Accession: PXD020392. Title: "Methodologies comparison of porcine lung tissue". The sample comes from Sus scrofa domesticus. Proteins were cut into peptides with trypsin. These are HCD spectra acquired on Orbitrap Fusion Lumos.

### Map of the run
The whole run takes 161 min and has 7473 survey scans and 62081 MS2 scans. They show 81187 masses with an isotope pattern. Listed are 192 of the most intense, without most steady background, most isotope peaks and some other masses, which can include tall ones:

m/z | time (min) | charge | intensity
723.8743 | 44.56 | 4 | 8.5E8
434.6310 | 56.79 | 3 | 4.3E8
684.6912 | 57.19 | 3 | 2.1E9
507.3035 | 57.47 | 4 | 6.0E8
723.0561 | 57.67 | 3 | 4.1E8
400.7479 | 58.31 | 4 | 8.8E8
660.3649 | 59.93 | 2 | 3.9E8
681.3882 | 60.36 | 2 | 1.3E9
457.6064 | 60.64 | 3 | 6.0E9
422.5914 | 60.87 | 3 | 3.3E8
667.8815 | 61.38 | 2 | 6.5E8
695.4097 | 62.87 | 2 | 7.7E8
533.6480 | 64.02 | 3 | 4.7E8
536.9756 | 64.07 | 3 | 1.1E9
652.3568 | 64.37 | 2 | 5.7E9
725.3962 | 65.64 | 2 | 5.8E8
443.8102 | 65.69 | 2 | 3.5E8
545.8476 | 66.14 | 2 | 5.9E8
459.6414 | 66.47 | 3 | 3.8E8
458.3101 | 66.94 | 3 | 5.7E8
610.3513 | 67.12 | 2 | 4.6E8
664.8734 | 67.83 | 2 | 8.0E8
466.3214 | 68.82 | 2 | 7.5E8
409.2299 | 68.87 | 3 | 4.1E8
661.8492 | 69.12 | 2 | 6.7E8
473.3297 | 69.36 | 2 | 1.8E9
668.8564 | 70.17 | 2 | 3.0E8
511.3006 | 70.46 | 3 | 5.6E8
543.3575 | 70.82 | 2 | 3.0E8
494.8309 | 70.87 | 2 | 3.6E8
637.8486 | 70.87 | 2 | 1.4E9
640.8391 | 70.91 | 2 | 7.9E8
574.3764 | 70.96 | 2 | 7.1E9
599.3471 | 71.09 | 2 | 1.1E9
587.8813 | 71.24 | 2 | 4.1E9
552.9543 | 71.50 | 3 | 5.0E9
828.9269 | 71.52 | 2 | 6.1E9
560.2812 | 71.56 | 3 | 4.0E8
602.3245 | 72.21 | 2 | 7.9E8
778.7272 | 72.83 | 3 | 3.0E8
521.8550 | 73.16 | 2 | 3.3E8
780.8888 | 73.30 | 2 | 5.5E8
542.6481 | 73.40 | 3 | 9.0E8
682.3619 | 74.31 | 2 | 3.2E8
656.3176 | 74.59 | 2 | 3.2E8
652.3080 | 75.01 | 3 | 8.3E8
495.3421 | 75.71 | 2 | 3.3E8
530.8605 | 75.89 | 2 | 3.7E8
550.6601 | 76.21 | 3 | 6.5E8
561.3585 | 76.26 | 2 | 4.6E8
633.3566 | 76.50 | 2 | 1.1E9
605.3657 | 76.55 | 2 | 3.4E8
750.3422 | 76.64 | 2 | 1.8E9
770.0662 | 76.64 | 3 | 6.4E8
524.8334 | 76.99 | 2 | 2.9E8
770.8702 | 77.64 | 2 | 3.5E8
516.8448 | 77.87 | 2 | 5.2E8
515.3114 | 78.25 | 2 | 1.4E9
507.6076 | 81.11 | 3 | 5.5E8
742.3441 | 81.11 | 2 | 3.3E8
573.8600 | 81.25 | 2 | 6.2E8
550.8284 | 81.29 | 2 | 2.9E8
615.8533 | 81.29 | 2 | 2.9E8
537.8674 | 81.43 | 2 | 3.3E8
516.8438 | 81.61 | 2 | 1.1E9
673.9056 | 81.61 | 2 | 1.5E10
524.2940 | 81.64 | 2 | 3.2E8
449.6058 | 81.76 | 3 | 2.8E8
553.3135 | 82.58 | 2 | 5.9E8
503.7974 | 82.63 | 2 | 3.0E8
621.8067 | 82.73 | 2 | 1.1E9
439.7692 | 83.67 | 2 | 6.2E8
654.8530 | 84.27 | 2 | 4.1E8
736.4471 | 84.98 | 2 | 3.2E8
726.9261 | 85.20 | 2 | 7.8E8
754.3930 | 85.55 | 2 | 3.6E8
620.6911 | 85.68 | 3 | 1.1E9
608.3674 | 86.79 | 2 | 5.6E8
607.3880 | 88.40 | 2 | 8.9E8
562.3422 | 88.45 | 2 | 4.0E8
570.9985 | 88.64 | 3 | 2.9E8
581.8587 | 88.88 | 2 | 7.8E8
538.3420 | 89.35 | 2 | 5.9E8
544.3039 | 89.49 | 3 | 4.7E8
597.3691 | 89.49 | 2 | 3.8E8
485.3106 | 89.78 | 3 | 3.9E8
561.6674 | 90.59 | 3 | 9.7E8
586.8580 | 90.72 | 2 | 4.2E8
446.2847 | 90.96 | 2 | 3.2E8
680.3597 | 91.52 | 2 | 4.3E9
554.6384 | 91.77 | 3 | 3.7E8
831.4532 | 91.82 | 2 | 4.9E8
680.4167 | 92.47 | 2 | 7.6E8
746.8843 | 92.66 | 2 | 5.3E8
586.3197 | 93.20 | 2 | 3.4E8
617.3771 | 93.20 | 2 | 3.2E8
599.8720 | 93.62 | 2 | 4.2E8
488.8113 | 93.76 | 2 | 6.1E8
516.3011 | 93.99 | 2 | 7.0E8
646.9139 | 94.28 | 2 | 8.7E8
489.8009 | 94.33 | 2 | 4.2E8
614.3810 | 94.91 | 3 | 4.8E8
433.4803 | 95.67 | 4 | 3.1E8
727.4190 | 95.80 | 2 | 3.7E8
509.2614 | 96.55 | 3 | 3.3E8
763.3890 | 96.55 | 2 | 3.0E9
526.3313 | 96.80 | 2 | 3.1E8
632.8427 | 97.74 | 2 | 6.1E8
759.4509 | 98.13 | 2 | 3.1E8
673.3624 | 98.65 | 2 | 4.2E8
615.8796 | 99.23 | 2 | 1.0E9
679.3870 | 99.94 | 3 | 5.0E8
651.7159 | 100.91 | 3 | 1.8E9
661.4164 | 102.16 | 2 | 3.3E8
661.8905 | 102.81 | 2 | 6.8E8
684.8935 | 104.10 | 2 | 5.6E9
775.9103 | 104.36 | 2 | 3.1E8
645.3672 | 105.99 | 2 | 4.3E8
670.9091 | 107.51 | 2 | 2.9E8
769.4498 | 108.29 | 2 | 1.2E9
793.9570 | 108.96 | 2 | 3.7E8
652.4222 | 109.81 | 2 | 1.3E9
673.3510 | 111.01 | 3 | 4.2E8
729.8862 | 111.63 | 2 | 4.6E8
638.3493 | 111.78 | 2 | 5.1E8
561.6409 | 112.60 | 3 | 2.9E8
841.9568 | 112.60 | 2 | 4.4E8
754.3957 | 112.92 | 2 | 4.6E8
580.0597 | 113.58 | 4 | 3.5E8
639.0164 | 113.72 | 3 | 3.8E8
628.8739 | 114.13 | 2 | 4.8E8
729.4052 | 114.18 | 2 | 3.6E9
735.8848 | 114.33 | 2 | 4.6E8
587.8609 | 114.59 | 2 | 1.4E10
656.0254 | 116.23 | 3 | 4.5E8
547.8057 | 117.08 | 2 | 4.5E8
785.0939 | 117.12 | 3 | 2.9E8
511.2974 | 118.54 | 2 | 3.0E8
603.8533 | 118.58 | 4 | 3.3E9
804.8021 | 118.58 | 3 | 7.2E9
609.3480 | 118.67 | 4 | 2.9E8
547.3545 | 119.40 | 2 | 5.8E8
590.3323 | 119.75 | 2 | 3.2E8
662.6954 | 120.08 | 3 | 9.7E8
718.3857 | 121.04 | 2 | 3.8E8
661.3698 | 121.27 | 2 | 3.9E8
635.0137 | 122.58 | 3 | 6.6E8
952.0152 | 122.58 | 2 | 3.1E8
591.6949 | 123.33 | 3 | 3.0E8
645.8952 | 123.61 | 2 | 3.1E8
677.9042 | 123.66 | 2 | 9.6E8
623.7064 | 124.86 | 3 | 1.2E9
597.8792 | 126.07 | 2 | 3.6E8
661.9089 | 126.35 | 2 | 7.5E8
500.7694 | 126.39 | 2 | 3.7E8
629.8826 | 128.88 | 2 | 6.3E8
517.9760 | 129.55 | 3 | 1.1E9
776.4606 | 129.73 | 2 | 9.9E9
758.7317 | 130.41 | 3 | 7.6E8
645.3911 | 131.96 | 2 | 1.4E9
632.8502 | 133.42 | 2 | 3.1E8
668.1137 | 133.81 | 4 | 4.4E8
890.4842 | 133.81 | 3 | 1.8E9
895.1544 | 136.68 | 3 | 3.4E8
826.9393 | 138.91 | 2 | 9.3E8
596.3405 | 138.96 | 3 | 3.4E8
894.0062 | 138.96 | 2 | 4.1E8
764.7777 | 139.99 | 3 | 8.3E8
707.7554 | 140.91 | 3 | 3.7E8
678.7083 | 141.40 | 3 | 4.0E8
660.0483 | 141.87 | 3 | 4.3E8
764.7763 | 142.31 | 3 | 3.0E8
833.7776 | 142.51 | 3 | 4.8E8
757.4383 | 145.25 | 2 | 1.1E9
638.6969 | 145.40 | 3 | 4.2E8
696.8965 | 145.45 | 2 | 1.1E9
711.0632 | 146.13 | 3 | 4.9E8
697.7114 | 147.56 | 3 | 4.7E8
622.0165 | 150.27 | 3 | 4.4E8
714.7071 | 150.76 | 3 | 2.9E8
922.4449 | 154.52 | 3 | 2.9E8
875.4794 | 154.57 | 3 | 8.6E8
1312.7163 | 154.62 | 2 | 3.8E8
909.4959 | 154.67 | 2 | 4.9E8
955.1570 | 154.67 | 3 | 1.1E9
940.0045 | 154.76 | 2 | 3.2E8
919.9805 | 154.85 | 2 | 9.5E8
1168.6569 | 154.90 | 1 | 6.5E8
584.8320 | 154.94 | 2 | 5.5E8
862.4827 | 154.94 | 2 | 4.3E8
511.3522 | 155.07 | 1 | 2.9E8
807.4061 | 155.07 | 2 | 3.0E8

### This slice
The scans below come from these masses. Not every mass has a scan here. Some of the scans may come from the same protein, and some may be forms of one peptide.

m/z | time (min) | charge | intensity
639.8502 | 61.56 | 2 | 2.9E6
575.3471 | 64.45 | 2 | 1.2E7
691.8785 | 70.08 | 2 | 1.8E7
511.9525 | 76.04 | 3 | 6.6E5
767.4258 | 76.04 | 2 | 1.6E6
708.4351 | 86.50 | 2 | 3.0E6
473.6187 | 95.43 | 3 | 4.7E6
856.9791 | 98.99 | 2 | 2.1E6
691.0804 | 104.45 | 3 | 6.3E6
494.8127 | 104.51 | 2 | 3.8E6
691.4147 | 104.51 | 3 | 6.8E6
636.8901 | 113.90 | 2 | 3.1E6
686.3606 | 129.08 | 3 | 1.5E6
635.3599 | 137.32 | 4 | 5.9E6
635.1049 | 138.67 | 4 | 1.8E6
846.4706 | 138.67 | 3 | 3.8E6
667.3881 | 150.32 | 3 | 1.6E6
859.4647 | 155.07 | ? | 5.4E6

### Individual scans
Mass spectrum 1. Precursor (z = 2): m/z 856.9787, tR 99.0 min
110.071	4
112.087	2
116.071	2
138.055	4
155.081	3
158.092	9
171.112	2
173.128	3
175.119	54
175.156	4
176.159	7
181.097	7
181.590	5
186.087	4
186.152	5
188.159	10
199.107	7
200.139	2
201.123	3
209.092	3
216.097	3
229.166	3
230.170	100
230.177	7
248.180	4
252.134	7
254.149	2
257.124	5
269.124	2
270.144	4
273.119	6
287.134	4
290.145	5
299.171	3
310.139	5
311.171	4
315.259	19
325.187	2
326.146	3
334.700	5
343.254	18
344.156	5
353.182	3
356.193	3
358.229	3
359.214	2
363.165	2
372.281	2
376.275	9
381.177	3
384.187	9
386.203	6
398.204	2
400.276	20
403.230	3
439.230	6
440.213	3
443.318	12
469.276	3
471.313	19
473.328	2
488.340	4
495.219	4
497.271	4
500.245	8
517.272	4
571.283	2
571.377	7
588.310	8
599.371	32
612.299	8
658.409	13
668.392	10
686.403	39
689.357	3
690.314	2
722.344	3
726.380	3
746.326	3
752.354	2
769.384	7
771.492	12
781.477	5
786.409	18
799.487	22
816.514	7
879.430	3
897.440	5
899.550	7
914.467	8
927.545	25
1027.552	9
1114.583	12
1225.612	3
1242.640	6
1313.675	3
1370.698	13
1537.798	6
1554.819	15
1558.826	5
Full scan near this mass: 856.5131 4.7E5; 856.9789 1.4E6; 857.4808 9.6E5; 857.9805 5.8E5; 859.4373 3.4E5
Peaks accounted for: y1 = 175.119; y2 = 290.145; y3 = 403.230; y4 = 517.272; y5 = 588.310; y6 = 689.357; y7 = 786.409; y8 = 914.467; y9 = 1027.552; y10 = 1114.583; y11 = 1242.640; y12 = 1313.675; y13 = 1370.698; b1 = 343.254; b2 = 400.276; b3 = 471.313; b4 = 599.371; b5 = 686.403; b6 = 799.487; b7 = 927.545; y1-NH3 = 158.092; y2-NH3 = 273.119; y3-NH3 = 386.203; y4-NH3 = 500.245; y5-NH3 = 571.283; y7-NH3 = 769.384; y8-NH3 = 897.440; y11-NH3 = 1225.612; b5-H2O = 668.392; b6-H2O = 781.477; a1 = 315.259; a2 = 372.281; a3 = 443.318; a4 = 571.377; a5 = 658.409; a6 = 771.492; a7 = 899.550; internal-PT-CO = 171.112; internal-SI-CO = 173.128; internal-PT-H2O = 181.097; internal-AN = 186.087; internal-PT = 199.107; internal-SI = 201.123; internal-QS = 216.097; internal-PTA-H2O = 252.134; internal-GAQ = 257.124; internal-AQS-H2O = 269.124; internal-PTA = 270.144; internal-AQS = 287.134; internal-ANL = 299.171; internal-GAQS = 344.156; internal-PTAN = 384.187; internal-QPTA = 398.204; internal-PTANL = 497.271; internal-PTANLD = 612.299; imm. R-NH3 = 112.087; tag ion = 230.170
Possible peptides:
* [+229.1629]-LGAQSIQPTANLDR (99%)
Protein: Protein-tyrosine kinase 2-beta (PTK2B, A0A8D1YIC4)

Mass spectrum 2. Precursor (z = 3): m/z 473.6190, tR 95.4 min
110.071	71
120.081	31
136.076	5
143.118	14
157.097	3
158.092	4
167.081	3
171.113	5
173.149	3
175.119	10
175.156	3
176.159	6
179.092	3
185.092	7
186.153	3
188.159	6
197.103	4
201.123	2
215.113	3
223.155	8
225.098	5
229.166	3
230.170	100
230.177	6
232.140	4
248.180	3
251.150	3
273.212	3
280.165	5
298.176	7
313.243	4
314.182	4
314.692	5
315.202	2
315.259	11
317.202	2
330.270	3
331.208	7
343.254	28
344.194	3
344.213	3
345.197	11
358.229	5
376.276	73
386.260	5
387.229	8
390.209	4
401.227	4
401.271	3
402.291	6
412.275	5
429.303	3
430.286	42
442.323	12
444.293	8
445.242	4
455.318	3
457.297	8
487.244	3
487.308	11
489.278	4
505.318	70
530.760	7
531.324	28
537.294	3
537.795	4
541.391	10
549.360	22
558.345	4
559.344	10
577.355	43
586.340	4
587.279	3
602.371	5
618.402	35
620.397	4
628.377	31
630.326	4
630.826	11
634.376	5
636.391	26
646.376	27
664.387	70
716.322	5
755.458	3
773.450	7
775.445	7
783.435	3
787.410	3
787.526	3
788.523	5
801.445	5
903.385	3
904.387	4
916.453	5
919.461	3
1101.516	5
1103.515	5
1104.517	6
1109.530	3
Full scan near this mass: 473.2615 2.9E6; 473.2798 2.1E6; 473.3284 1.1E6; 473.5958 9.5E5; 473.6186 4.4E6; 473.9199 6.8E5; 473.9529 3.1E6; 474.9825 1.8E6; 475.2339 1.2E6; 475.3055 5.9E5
Peaks accounted for: y1 = 376.276; y2 = 505.318; y3 = 618.402; y4 = 755.458; b1 = 343.254; b2 = 430.286; b3 = 577.355; b4 = 664.387; b5 = 801.445; b5 2+ = 401.227; y2-H2O = 487.308; b2-H2O = 412.275; b3-H2O = 559.344; b4-H2O = 646.376; b5-H2O = 783.435; a1 = 315.259; a2 = 402.291; a3 = 549.360; a4 = 636.391; a5 = 773.450; internal-SH-CO = 197.103; internal-HI-CO = 223.155; internal-SH = 225.098; internal-HI = 251.150; imm. H = 110.071; imm. F = 120.081; tag ion = 230.170
Possible peptides:
* [+229.1629]-LSFSHIEK[+229.1629] (99%)
Protein: Cyclic GMP-AMP synthase (CGAS, I3LM39)

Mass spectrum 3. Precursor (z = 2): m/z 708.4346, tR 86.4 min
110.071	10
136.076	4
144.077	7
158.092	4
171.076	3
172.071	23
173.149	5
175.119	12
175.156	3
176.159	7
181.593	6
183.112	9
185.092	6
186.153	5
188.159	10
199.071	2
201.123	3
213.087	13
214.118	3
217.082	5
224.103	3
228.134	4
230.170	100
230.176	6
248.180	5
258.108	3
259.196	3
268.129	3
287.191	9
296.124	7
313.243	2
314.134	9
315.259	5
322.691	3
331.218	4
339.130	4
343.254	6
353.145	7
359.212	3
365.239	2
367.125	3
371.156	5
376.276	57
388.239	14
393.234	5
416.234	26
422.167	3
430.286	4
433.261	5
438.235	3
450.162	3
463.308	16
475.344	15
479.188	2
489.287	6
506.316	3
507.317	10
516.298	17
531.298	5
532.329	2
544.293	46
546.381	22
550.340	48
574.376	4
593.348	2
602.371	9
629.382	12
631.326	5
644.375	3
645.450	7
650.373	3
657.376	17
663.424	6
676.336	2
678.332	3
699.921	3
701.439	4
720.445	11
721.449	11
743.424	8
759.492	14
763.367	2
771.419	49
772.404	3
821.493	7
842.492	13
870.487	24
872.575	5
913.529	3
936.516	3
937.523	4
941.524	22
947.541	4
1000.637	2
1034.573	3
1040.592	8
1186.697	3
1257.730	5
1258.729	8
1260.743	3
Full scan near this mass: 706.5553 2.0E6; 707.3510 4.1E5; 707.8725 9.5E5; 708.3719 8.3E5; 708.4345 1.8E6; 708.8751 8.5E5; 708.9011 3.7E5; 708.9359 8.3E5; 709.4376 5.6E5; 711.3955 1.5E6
Peaks accounted for: y1 = 376.276; y2 = 475.344; y3 = 546.381; y4 = 645.450; y5 = 759.492; y6 = 872.575; y7 = 1000.637; b1 = 287.191; b2 = 416.234; b3 = 544.293; b4 = 657.376; b5 = 771.419; b6 = 870.487; b7 = 941.524; b8 = 1040.592; a1 = 259.196; a2 = 388.239; a3 = 516.298; a4 = 629.382; a5 = 743.424; a6 = 842.492; a7 = 913.529; prec-NH3 2+ = 699.921; tag ion = 230.170
Possible peptides:
* [+229.1629]-GEQINVAVK[+229.1629] (99%)
Protein: Protein-tyrosine kinase 2-beta (PTK2B, A0A8D1YIC4)
Apparently also in the isolation window: [+229.1629]-STEESVSEVPTVPQHIR [z=3] - y1 = 175.119; y5 = 650.373; b4 = 676.336; b5 = 763.367; y8 = 947.541

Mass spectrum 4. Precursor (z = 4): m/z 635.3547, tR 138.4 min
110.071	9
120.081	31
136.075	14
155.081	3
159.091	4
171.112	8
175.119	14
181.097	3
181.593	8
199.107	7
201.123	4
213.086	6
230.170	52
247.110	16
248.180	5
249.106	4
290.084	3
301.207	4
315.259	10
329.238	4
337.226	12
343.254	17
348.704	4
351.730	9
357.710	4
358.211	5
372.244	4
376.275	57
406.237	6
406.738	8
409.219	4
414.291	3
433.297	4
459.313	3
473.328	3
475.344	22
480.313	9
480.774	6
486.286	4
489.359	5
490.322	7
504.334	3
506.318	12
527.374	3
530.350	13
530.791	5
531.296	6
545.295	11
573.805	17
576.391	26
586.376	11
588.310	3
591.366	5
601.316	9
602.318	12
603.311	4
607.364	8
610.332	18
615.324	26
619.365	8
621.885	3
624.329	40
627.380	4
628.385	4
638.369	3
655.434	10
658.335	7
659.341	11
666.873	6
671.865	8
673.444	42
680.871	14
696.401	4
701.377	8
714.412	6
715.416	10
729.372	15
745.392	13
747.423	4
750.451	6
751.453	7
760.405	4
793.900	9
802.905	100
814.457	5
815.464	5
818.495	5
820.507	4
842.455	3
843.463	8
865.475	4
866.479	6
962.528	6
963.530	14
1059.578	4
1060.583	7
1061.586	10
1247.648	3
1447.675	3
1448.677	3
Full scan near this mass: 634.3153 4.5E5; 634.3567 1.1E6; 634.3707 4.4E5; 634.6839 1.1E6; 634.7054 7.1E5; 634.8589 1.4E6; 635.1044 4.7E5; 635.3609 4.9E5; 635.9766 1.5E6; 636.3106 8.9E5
Peaks accounted for: y1 = 376.275; y2 = 475.344; y3 = 576.391; y4 = 673.444; y4 2+ = 337.226; y5 = 820.507; y10 2+ = 696.401; b2 2+ = 351.730; b4 2+ = 480.774; b5 2+ = 545.295; b6 2+ = 573.805; b7 = 1247.648; b7 2+ = 624.329; b8 2+ = 680.871; b9 2+ = 745.392; b10 2+ = 802.905; y4-H2O = 655.434; b7-H2O 2+ = 615.324; b8-H2O 2+ = 671.865; b10-H2O 2+ = 793.900; internal-PT-CO = 171.112; internal-PT-H2O = 181.097; internal-PT = 199.107; internal-TV = 201.123; internal-LFP = 358.211; imm. F = 120.081; tag ion = 230.170
Possible peptides:
* [+229.1629]-K[+229.1629]DEEEGTIEDLFPTVK[+229.1629] at M+1 (99%)
Protein: X-ray repair cross-complementing protein 5 (XRCC5, A0A8D1X099)

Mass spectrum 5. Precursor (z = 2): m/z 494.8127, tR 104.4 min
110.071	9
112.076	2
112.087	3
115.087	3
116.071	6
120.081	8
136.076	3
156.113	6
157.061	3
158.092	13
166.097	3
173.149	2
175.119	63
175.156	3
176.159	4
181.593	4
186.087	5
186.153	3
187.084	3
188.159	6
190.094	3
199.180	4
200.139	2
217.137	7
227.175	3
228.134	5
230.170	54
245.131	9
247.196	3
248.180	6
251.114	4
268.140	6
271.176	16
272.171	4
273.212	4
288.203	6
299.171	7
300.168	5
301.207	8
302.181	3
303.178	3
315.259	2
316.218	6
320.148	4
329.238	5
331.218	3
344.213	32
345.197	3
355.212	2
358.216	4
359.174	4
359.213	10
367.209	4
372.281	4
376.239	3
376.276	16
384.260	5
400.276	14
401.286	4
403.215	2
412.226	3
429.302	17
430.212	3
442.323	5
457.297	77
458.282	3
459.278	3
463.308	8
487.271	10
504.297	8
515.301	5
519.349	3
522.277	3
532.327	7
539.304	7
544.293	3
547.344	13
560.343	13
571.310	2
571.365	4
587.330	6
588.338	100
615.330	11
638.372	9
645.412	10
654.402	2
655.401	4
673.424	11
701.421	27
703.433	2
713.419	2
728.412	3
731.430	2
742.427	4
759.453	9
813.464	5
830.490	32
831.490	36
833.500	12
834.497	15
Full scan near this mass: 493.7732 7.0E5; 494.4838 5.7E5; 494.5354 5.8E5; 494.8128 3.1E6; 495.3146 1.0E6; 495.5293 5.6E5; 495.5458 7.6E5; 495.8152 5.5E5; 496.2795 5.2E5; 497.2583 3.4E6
Peaks accounted for: -
Possible peptides: no peptide assigned

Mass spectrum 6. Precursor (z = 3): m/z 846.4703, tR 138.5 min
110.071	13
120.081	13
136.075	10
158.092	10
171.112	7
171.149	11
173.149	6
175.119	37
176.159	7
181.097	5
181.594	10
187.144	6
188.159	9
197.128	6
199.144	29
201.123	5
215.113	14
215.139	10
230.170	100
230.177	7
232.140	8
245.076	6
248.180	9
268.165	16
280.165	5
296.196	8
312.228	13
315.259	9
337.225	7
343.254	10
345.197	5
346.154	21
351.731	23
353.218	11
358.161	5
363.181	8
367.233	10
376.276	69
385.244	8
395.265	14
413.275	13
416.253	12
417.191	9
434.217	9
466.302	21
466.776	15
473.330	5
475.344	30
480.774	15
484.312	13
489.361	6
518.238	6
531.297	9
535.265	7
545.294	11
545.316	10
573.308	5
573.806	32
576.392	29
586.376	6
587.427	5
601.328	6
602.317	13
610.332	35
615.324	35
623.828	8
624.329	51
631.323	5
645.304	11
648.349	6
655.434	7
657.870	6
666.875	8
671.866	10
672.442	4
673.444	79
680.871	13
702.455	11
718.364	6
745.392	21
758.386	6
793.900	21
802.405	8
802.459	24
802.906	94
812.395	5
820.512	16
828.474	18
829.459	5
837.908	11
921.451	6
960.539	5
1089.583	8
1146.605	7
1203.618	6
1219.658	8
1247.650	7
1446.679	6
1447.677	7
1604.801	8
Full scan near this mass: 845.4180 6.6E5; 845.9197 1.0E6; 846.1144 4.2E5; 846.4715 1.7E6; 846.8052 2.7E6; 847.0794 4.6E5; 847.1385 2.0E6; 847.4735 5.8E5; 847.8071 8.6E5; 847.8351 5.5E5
Peaks accounted for: y1 = 376.276; y2 = 475.344; y3 = 576.392; y4 = 673.444; y4 2+ = 337.225; y5 = 820.512; b1 = 587.427; b2 = 702.455; b2 2+ = 351.731; b3 2+ = 416.253; b4 = 960.539; b4 2+ = 480.774; b5 = 1089.583; b5 2+ = 545.294; b6 = 1146.605; b6 2+ = 573.806; b7 = 1247.650; b7 2+ = 624.329; b8 2+ = 680.871; b9 2+ = 745.392; b10 = 1604.801; b10 2+ = 802.906; y4-H2O = 655.434; b7-H2O 2+ = 615.324; b8-H2O 2+ = 671.866; b10-H2O 2+ = 793.900; a7 = 1219.658; internal-TI-CO = 187.144; internal-TI-H2O = 197.128; internal-TV = 201.123; internal-TI = 215.139; internal-DE = 245.076; internal-IED = 358.161; imm. F = 120.081; tag ion = 230.170
Possible peptides:
* [+229.1629]-K[+229.1629]DEEEGTIEDLFPTVK[+229.1629] (99%)
Protein: X-ray repair cross-complementing protein 5 (XRCC5, A0A8D1X099)

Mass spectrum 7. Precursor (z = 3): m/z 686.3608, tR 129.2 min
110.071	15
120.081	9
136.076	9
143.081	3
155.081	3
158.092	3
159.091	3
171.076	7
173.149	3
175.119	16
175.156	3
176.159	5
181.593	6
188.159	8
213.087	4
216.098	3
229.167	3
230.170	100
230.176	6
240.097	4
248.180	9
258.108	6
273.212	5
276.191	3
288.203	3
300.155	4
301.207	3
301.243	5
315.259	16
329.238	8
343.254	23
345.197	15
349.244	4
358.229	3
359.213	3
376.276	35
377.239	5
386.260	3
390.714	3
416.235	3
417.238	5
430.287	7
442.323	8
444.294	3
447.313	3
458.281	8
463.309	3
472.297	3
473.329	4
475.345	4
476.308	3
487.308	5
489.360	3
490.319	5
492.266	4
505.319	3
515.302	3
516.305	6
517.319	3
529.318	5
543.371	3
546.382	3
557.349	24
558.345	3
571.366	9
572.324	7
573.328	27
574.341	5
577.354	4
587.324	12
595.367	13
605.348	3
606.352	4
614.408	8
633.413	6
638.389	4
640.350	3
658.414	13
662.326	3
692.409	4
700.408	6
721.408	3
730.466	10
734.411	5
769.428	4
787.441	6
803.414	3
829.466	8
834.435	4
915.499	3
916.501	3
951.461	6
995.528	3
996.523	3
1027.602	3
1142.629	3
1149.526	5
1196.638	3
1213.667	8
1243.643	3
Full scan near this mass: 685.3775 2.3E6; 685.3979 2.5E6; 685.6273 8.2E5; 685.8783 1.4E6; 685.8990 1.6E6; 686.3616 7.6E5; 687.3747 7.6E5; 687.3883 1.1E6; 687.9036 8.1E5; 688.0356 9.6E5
Peaks accounted for: y1 = 376.276; y2 = 475.345; y3 = 546.382; y4 = 633.413; y5 = 730.466; b1 = 343.254; b2 = 430.287; b3 = 517.319; b4 = 574.341; b5 = 721.408; b7 = 951.461; b9-CH4SO = 1149.526; a1 = 315.259; imm. F = 120.081; tag ion = 230.170
Possible peptides:
* [+229.1629]-LSSGFDDM[+15.9949]DLPSAVK[+229.1629] at M+1 (99%)
Protein: Plakophilin-3 (PKP3, I3LFN8)

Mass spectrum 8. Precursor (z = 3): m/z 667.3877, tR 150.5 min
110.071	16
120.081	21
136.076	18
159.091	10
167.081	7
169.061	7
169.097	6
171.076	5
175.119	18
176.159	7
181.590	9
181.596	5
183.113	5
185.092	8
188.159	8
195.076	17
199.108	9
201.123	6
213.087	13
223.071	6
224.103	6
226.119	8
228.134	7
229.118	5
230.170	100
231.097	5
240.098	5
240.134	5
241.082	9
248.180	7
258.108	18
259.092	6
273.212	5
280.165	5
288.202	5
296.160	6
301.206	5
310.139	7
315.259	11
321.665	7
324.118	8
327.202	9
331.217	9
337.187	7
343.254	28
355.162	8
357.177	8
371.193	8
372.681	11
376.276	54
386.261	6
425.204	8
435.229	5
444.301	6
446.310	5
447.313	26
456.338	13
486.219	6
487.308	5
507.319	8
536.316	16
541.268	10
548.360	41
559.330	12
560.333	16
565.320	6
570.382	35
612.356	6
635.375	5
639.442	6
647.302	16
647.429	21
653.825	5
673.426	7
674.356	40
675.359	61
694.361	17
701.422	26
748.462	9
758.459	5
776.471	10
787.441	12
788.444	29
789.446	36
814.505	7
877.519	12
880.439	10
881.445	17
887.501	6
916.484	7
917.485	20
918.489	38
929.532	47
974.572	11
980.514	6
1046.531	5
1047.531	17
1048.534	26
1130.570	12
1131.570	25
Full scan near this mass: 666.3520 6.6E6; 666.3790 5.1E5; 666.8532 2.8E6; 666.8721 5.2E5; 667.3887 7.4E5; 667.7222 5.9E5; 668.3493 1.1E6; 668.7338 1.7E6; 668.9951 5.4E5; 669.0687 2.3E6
Peaks accounted for: y1 = 376.276; y2 = 447.313; y3 = 548.360; y4 = 647.429; y5 = 776.471; y6 = 877.519; y7 = 974.572; y8 2+ = 536.316; b1 = 343.254; b2 = 456.338; b3 = 570.382; b4 = 701.422; b5 = 814.505; b6 = 929.532; y5-H2O = 758.459; a1 = 315.259; a4 = 673.426; internal-PPT = 296.160; internal-DPP = 310.139; internal-PPTE = 425.204; tag ion = 230.170
Possible peptides:
* [+229.1629]-ILNMLDPPTEVTAK[+229.1629] (99%)
Protein: X-ray repair cross-complementing protein 5 (XRCC5, A0A8D1X099)

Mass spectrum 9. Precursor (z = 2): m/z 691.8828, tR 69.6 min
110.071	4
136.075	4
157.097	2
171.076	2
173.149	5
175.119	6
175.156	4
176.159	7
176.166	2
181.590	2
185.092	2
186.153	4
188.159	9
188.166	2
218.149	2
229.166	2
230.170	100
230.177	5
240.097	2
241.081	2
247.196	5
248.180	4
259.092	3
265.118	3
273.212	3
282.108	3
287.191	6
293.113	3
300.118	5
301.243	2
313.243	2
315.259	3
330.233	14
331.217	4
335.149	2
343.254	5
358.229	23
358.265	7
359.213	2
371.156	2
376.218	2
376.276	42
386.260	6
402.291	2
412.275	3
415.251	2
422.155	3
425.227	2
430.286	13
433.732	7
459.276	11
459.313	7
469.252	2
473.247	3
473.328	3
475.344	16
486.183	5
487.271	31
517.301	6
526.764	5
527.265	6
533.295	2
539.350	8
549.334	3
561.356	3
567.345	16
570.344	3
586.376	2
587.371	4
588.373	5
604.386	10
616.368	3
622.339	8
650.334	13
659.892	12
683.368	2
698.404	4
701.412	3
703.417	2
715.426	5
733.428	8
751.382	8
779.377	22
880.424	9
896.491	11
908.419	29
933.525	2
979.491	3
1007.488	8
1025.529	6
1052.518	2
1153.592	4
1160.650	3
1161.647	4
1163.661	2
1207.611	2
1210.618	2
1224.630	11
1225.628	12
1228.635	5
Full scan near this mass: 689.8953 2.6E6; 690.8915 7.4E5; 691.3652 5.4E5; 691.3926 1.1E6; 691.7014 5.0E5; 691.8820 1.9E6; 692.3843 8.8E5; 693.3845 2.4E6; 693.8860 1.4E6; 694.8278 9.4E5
Peaks accounted for: y1 = 376.276; y2 = 475.344; y3 = 604.386; y4 = 733.428; y5 = 896.491; y6 = 1025.529; b1 = 358.229; b2 = 487.271; b3 = 650.334; b4 = 779.377; b5 = 908.419; b6 = 1007.488; y1-H2O = 358.265; y3-H2O = 586.376; a1 = 330.233; a2 = 459.276; a3 = 622.339; a4 = 751.382; a5 = 880.424; a6 = 979.491; prec-NH3 2+ = 683.368; internal-EYE = 422.155; imm. Y = 136.075; tag ion = 230.170
Possible peptides:
* [+229.1629]-QEYEEVK[+229.1629] (99%)
Protein: Structural maintenance of chromosomes protein 5 (SMC5, A0A8D0RNP1)

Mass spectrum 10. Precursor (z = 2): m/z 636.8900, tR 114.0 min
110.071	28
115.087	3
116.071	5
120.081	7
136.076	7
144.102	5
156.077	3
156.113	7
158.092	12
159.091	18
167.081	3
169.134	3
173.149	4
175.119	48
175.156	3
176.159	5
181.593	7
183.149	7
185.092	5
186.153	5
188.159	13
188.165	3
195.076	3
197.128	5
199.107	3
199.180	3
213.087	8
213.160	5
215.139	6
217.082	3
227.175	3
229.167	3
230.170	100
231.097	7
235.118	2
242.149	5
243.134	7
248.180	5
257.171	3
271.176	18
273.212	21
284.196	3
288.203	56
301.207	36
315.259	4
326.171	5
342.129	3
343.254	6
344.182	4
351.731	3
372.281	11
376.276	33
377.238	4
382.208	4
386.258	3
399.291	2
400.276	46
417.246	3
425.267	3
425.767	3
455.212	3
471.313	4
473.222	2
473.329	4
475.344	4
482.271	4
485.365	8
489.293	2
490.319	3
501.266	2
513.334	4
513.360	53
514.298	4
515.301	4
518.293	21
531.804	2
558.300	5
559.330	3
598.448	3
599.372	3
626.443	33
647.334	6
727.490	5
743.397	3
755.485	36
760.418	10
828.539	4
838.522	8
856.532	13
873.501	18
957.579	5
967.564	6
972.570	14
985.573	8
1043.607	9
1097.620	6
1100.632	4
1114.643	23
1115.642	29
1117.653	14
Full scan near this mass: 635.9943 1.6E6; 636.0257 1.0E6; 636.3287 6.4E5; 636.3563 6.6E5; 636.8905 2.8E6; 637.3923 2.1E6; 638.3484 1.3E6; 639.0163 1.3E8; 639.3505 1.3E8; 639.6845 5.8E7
Peaks accounted for: y1 = 175.119; y2 = 288.203; y3 = 417.246; y4 = 518.293; y5 = 647.334; y6 = 760.418; y7 = 873.501; y8 = 972.570; b1 = 301.207; b2 = 400.276; b3 = 513.360; b4 = 626.443; b5 = 755.485; b6 = 856.532; b7 = 985.573; y1-NH3 = 158.092; y2-NH3 = 271.176; y4-NH3 = 501.266; y6-NH3 = 743.397; b6-H2O = 838.522; b7-H2O = 967.564; a1 = 273.212; a2 = 372.281; a3 = 485.365; a4 = 598.448; a5 = 727.490; a6 = 828.539; a7 = 957.579; internal-IL-CO = 199.180; internal-ET-H2O = 213.087; internal-VI = 213.160; internal-LE-CO = 215.139; internal-IL = 227.175; internal-ET = 231.097; internal-LE = 243.134; internal-LET-H2O = 326.171; internal-LET = 344.182; internal-LETE = 473.222; tag ion = 230.170
Possible peptides:
* [+229.1629]-AVILETELR (99%)
Protein: SAND domain-containing protein (GMEB1, A0A8D1Y6I1)

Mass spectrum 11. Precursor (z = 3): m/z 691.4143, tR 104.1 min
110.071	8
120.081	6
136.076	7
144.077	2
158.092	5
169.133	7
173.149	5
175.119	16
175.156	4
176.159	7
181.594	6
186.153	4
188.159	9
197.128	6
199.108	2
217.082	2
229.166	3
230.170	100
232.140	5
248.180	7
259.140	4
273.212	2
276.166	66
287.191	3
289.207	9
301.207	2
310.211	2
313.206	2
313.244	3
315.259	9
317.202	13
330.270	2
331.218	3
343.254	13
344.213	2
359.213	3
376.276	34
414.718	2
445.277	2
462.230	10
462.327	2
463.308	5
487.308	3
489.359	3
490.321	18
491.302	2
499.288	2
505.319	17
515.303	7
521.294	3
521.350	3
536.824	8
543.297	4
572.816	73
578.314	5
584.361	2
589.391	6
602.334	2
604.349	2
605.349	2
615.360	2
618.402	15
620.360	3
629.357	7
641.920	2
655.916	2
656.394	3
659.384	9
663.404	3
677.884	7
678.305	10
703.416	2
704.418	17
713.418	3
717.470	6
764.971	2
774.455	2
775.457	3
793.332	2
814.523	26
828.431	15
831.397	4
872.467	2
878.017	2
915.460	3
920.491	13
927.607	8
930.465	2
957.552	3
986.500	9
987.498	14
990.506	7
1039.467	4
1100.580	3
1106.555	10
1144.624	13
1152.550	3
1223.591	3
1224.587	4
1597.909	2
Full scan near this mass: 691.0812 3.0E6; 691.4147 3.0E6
Peaks accounted for: y1 = 376.276; y2 = 505.319; y3 = 618.402; y4 = 717.470; y5 = 814.523; y6 = 927.607; y9 2+ = 764.971; y11 2+ = 878.017; b1 = 317.202; b3 = 543.297; b5 2+ = 515.303; b6 = 1144.624; b6 2+ = 572.816; b7 2+ = 629.357; b8 2+ = 677.884; y2-H2O = 487.308; a1 = 289.207; internal-IPV = 310.211; internal-PEK[+229.1629] = 584.361; internal-K[+229.1629]ED = 602.334; internal-PEK[+229.1629]ED = 828.431; tag ion = 230.170
Possible peptides:
* [+229.1629]-SPEK[+229.1629]EDIPVIEK[+229.1629] at M+1 (99%)
Protein: AP-3 complex subunit delta-1 (AP3D1, A0A8D1QL62)

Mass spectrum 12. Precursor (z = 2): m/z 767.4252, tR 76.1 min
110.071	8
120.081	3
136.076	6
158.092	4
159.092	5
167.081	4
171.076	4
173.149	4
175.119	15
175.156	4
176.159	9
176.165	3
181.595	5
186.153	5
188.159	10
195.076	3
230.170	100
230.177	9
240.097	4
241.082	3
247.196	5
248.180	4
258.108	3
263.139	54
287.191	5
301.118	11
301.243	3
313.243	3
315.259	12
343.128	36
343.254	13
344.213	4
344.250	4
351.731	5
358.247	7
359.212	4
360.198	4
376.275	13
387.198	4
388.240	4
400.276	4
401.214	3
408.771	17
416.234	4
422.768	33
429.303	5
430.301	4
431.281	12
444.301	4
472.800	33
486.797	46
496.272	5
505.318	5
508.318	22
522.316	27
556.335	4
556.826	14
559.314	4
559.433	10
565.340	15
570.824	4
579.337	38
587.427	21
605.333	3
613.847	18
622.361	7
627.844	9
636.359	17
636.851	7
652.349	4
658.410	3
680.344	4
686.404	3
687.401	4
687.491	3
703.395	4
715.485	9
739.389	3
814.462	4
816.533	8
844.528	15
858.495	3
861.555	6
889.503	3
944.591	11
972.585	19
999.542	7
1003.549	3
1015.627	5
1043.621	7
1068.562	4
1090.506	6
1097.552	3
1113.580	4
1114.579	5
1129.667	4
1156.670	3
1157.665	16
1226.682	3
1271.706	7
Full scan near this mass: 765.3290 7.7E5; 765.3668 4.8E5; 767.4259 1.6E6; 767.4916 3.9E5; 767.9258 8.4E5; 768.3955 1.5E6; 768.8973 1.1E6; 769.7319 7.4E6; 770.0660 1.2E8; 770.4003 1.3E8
Peaks accounted for: y2 = 263.139; b1 = 587.427; b2 = 715.485; b3 = 844.528; b4 = 972.585; b4 2+ = 486.797; b5 = 1043.621; b5 2+ = 522.316; b6 = 1157.665; b6 2+ = 579.337; b7 = 1271.706; b7 2+ = 636.359; b6-NH3 2+ = 570.824; b7-NH3 2+ = 627.844; a1 = 559.433; a2 = 687.491; a3 = 816.533; a4 = 944.591; a5 = 1015.627; a6 = 1129.667; imm. F = 120.081; tag ion = 230.170
Possible peptides:
* [+229.1629]-K[+229.1629]QEQANNPF (99%)
Protein: AP-3 complex subunit delta-1 (AP3D1, A0A8D1QL62)

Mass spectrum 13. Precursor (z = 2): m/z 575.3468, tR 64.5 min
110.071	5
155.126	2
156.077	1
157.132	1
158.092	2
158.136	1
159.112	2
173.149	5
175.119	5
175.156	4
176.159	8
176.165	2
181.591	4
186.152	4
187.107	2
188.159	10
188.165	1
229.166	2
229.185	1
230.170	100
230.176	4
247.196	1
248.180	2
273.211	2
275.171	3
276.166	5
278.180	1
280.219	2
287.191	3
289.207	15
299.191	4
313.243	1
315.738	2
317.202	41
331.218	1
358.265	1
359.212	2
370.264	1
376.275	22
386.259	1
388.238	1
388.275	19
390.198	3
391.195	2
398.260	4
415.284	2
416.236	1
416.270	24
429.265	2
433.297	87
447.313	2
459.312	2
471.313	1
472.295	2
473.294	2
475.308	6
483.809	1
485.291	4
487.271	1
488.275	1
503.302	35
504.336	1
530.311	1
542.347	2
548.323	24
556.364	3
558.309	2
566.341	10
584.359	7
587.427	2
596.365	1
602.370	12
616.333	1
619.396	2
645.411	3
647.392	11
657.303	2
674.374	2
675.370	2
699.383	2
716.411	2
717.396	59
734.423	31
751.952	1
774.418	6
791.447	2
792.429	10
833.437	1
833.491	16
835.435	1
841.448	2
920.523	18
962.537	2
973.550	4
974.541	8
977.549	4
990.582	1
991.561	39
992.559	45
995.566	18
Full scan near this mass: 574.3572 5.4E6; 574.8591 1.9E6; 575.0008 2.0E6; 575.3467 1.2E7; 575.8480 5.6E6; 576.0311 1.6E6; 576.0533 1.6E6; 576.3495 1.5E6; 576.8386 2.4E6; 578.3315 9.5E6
Peaks accounted for: y1 = 376.275; y2 = 433.297; y3 = 548.323; y4 = 647.392; y5 = 734.423; y6 = 833.491; b1 = 317.202; b2 = 416.270; b3 = 503.302; b4 = 602.370; b5 = 717.396; b6 = 774.418; y1-H2O = 358.265; y2-H2O = 415.284; y3-H2O = 530.311; y5-H2O = 716.411; b2-H2O = 398.260; b3-H2O = 485.291; b4-H2O = 584.359; b5-H2O = 699.383; a1 = 289.207; a2 = 388.275; a3 = 475.308; prec-H2O 2+ = 566.341; internal-VS-CO = 159.112; internal-VS = 187.107; tag ion = 230.170
Possible peptides:
* [+229.1629]-SVSVDGK[+229.1629] (99%)
Protein: AP-3 complex subunit delta-1 (AP3D1, A0A8D1QL62)

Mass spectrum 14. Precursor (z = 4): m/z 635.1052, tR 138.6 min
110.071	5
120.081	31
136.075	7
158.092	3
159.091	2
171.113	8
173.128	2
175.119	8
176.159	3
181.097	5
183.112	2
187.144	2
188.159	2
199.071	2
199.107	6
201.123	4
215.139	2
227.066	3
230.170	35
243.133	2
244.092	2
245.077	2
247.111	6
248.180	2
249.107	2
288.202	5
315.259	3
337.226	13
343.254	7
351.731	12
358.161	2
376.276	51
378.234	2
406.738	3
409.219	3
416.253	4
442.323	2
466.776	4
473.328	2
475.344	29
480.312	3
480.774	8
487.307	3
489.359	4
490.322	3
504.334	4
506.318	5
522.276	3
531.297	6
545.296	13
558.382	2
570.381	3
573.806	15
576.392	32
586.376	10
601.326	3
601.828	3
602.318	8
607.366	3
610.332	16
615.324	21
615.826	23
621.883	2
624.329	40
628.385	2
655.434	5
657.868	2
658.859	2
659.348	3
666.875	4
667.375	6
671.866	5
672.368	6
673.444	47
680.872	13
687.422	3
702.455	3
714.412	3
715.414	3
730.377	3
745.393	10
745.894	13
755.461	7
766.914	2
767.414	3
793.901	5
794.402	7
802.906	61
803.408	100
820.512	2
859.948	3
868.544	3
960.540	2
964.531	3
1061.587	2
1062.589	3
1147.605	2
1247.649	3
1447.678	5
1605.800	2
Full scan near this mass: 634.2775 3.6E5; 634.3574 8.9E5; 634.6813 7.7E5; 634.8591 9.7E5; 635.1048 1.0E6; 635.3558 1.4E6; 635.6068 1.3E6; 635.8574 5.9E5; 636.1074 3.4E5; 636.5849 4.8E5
Same neutral mass as scan 6, at another charge and at about the same time. The peaks in common include scan 6's b9 2+, b10 2+, y1, y2, y3, y4, y4 2+ and y5.
Peaks accounted for: y1 = 376.276; y2 = 475.344; y3 = 576.392; y4 = 673.444; y4 2+ = 337.226; y5 = 820.512; b2 = 702.455; b2 2+ = 351.731; b3 2+ = 416.253; b4 = 960.540; b4 2+ = 480.774; b5 2+ = 545.296; b6 2+ = 573.806; b7 = 1247.649; b7 2+ = 624.329; b8 2+ = 680.872; b9 2+ = 745.393; b10 2+ = 802.906; y3-H2O = 558.382; y4-H2O = 655.434; b7-H2O 2+ = 615.324; b8-H2O 2+ = 671.866; b10-H2O 2+ = 793.901; internal-PT-CO = 171.113; internal-TV-CO = 173.128; internal-PT-H2O = 181.097; internal-TV-H2O = 183.112; internal-TI-CO = 187.144; internal-PT = 199.107; internal-TV = 201.123; internal-TI = 215.139; internal-DE-H2O = 227.066; internal-IE = 243.133; internal-DE = 245.077; internal-IED = 358.161; imm. F = 120.081; tag ion = 230.170; b7-H2O 2+ 13C = 615.826; b8-H2O 2+ 13C = 672.368; b9 2+ 13C = 745.894; b10-H2O 2+ 13C = 794.402; b10 2+ 13C = 803.408
Possible peptides:
* [+229.1629]-K[+229.1629]DEEEGTIEDLFPTVK[+229.1629] (99%)
Protein: X-ray repair cross-complementing protein 5 (XRCC5, A0A8D1X099)

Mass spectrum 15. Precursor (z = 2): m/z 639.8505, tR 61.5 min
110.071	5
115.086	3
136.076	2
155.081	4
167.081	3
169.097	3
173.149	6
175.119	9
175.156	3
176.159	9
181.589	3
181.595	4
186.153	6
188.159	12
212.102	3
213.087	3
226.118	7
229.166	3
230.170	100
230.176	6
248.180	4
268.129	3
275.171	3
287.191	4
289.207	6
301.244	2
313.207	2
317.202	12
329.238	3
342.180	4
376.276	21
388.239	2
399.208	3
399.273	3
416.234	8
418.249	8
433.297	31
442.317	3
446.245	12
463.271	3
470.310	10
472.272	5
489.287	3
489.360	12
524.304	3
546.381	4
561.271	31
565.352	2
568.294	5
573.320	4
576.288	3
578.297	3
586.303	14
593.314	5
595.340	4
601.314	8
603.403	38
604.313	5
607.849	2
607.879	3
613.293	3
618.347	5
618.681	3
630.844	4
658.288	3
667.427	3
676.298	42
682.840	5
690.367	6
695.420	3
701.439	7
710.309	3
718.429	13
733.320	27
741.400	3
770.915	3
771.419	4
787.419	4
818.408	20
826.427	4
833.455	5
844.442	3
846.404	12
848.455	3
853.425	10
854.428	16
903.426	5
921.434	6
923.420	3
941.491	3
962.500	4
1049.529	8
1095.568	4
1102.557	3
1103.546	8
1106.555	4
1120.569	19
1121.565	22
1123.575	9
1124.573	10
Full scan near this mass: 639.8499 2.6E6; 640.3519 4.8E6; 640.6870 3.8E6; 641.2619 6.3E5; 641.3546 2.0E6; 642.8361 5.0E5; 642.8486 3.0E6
Peaks accounted for: y1 = 376.276; y2 = 433.297; y3 = 546.381; y4 = 603.403; y5 = 718.429; y6 = 833.455; y7 = 962.500; b1 = 317.202; b2 = 446.245; b3 = 561.271; b4 = 676.298; b5 = 733.320; b6 = 846.404; b7 = 903.426; b4-H2O = 658.288; a1 = 289.207; a2 = 418.249; a6 = 818.408; prec-H2O 2+ = 630.844; tag ion = 230.170
Possible peptides:
* [+229.1629]-SEDDGIGK[+229.1629] (99%)
Protein: Ubiquitin conjugating enzyme E2 Q1 (A0A8D1D771)

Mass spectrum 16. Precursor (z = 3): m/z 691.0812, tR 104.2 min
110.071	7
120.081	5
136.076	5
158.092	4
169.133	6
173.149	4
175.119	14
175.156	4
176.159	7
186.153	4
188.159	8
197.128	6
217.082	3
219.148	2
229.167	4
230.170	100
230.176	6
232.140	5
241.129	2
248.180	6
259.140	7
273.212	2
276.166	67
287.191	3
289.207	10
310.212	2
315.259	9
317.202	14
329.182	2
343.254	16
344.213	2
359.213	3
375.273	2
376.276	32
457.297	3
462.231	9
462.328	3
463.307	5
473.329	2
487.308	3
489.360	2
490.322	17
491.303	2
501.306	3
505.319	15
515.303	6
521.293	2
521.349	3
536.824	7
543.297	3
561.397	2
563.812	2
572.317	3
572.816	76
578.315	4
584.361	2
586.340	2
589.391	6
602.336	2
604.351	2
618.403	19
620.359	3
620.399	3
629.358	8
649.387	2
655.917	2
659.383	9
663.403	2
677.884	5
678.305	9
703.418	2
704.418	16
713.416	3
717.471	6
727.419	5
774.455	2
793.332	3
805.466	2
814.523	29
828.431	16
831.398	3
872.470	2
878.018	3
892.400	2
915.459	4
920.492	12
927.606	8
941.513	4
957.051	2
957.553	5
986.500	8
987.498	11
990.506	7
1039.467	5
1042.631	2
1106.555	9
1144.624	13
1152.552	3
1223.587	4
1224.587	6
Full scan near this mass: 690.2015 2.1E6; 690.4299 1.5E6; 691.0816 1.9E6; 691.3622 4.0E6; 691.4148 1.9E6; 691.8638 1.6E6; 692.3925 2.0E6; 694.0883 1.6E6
Peaks accounted for: y1 = 376.276; y2 = 505.319; y3 = 618.403; y4 = 717.471; y5 = 814.523; y6 = 927.606; y7 = 1042.631; y8 2+ = 586.340; y11 2+ = 878.018; b1 = 317.202; b3 = 543.297; b5 2+ = 515.303; b6 = 1144.624; b6 2+ = 572.816; b7 2+ = 629.358; b8 2+ = 677.884; b9 2+ = 727.419; y2-H2O = 487.308; b6-H2O 2+ = 563.812; b7-H2O 2+ = 620.359; a1 = 289.207; internal-IPV = 310.212; internal-PEK[+229.1629] = 584.361; internal-K[+229.1629]ED = 602.336; internal-PEK[+229.1629]ED = 828.431; internal-PEK[+229.1629]EDI = 941.513; tag ion = 230.170
Possible peptides:
* [+229.1629]-SPEK[+229.1629]EDIPVIEK[+229.1629] (99%)
Protein: AP-3 complex subunit delta-1 (AP3D1, A0A8D1QL62)

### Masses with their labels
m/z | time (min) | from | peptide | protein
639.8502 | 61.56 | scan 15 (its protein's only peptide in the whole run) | [+229.1629]-SEDDGIGK[+229.1629] | Ubiquitin conjugating enzyme E2 Q1 (A0A8D1D771) (rests on one peptide)
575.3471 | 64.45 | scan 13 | [+229.1629]-SVSVDGK[+229.1629] | AP3D1
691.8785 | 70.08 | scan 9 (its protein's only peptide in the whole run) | [+229.1629]-QEYEEVK[+229.1629] | SMC5 (rests on one peptide)
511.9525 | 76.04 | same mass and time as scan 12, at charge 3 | [+229.1629]-K[+229.1629]QEQANNPF | AP3D1
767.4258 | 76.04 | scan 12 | [+229.1629]-K[+229.1629]QEQANNPF | AP3D1
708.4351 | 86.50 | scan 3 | [+229.1629]-GEQINVAVK[+229.1629] | PTK2B
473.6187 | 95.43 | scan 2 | [+229.1629]-LSFSHIEK[+229.1629] | CGAS
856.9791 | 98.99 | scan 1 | [+229.1629]-LGAQSIQPTANLDR | PTK2B
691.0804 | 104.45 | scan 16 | [+229.1629]-SPEK[+229.1629]EDIPVIEK[+229.1629] | AP3D1
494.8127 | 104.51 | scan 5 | no label | -
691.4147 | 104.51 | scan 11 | [+229.1629]-SPEK[+229.1629]EDIPVIEK[+229.1629] at M+1 | AP3D1
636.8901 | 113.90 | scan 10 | [+229.1629]-AVILETELR | GMEB1
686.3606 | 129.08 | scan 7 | [+229.1629]-LSSGFDDM[+15.9949]DLPSAVK[+229.1629] at M+1 | PKP3
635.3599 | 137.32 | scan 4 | [+229.1629]-K[+229.1629]DEEEGTIEDLFPTVK[+229.1629] at M+1 | XRCC5
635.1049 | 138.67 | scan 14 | [+229.1629]-K[+229.1629]DEEEGTIEDLFPTVK[+229.1629] | XRCC5
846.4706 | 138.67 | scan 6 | [+229.1629]-K[+229.1629]DEEEGTIEDLFPTVK[+229.1629] | XRCC5
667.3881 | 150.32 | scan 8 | [+229.1629]-ILNMLDPPTEVTAK[+229.1629] | XRCC5
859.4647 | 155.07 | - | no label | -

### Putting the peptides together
- Scans 1 and 3: 2 peptides of Protein-tyrosine kinase 2-beta (PTK2B, A0A8D1YIC4). These scans cover residues 449-457 and 864-877 of its 1011 residues.
- Scans 4, 6, 8 and 14: 2 peptides of X-ray repair cross-complementing protein 5 (XRCC5, A0A8D1X099). These scans cover residues 535-550 and 581-594 of its 835 residues.
- Scans 11, 12, 13 and 16: 3 peptides of AP-3 complex subunit delta-1 (AP3D1, A0A8D1QL62). These scans cover residues 692-700, 848-859 and 1207-1213 of its 1234 residues.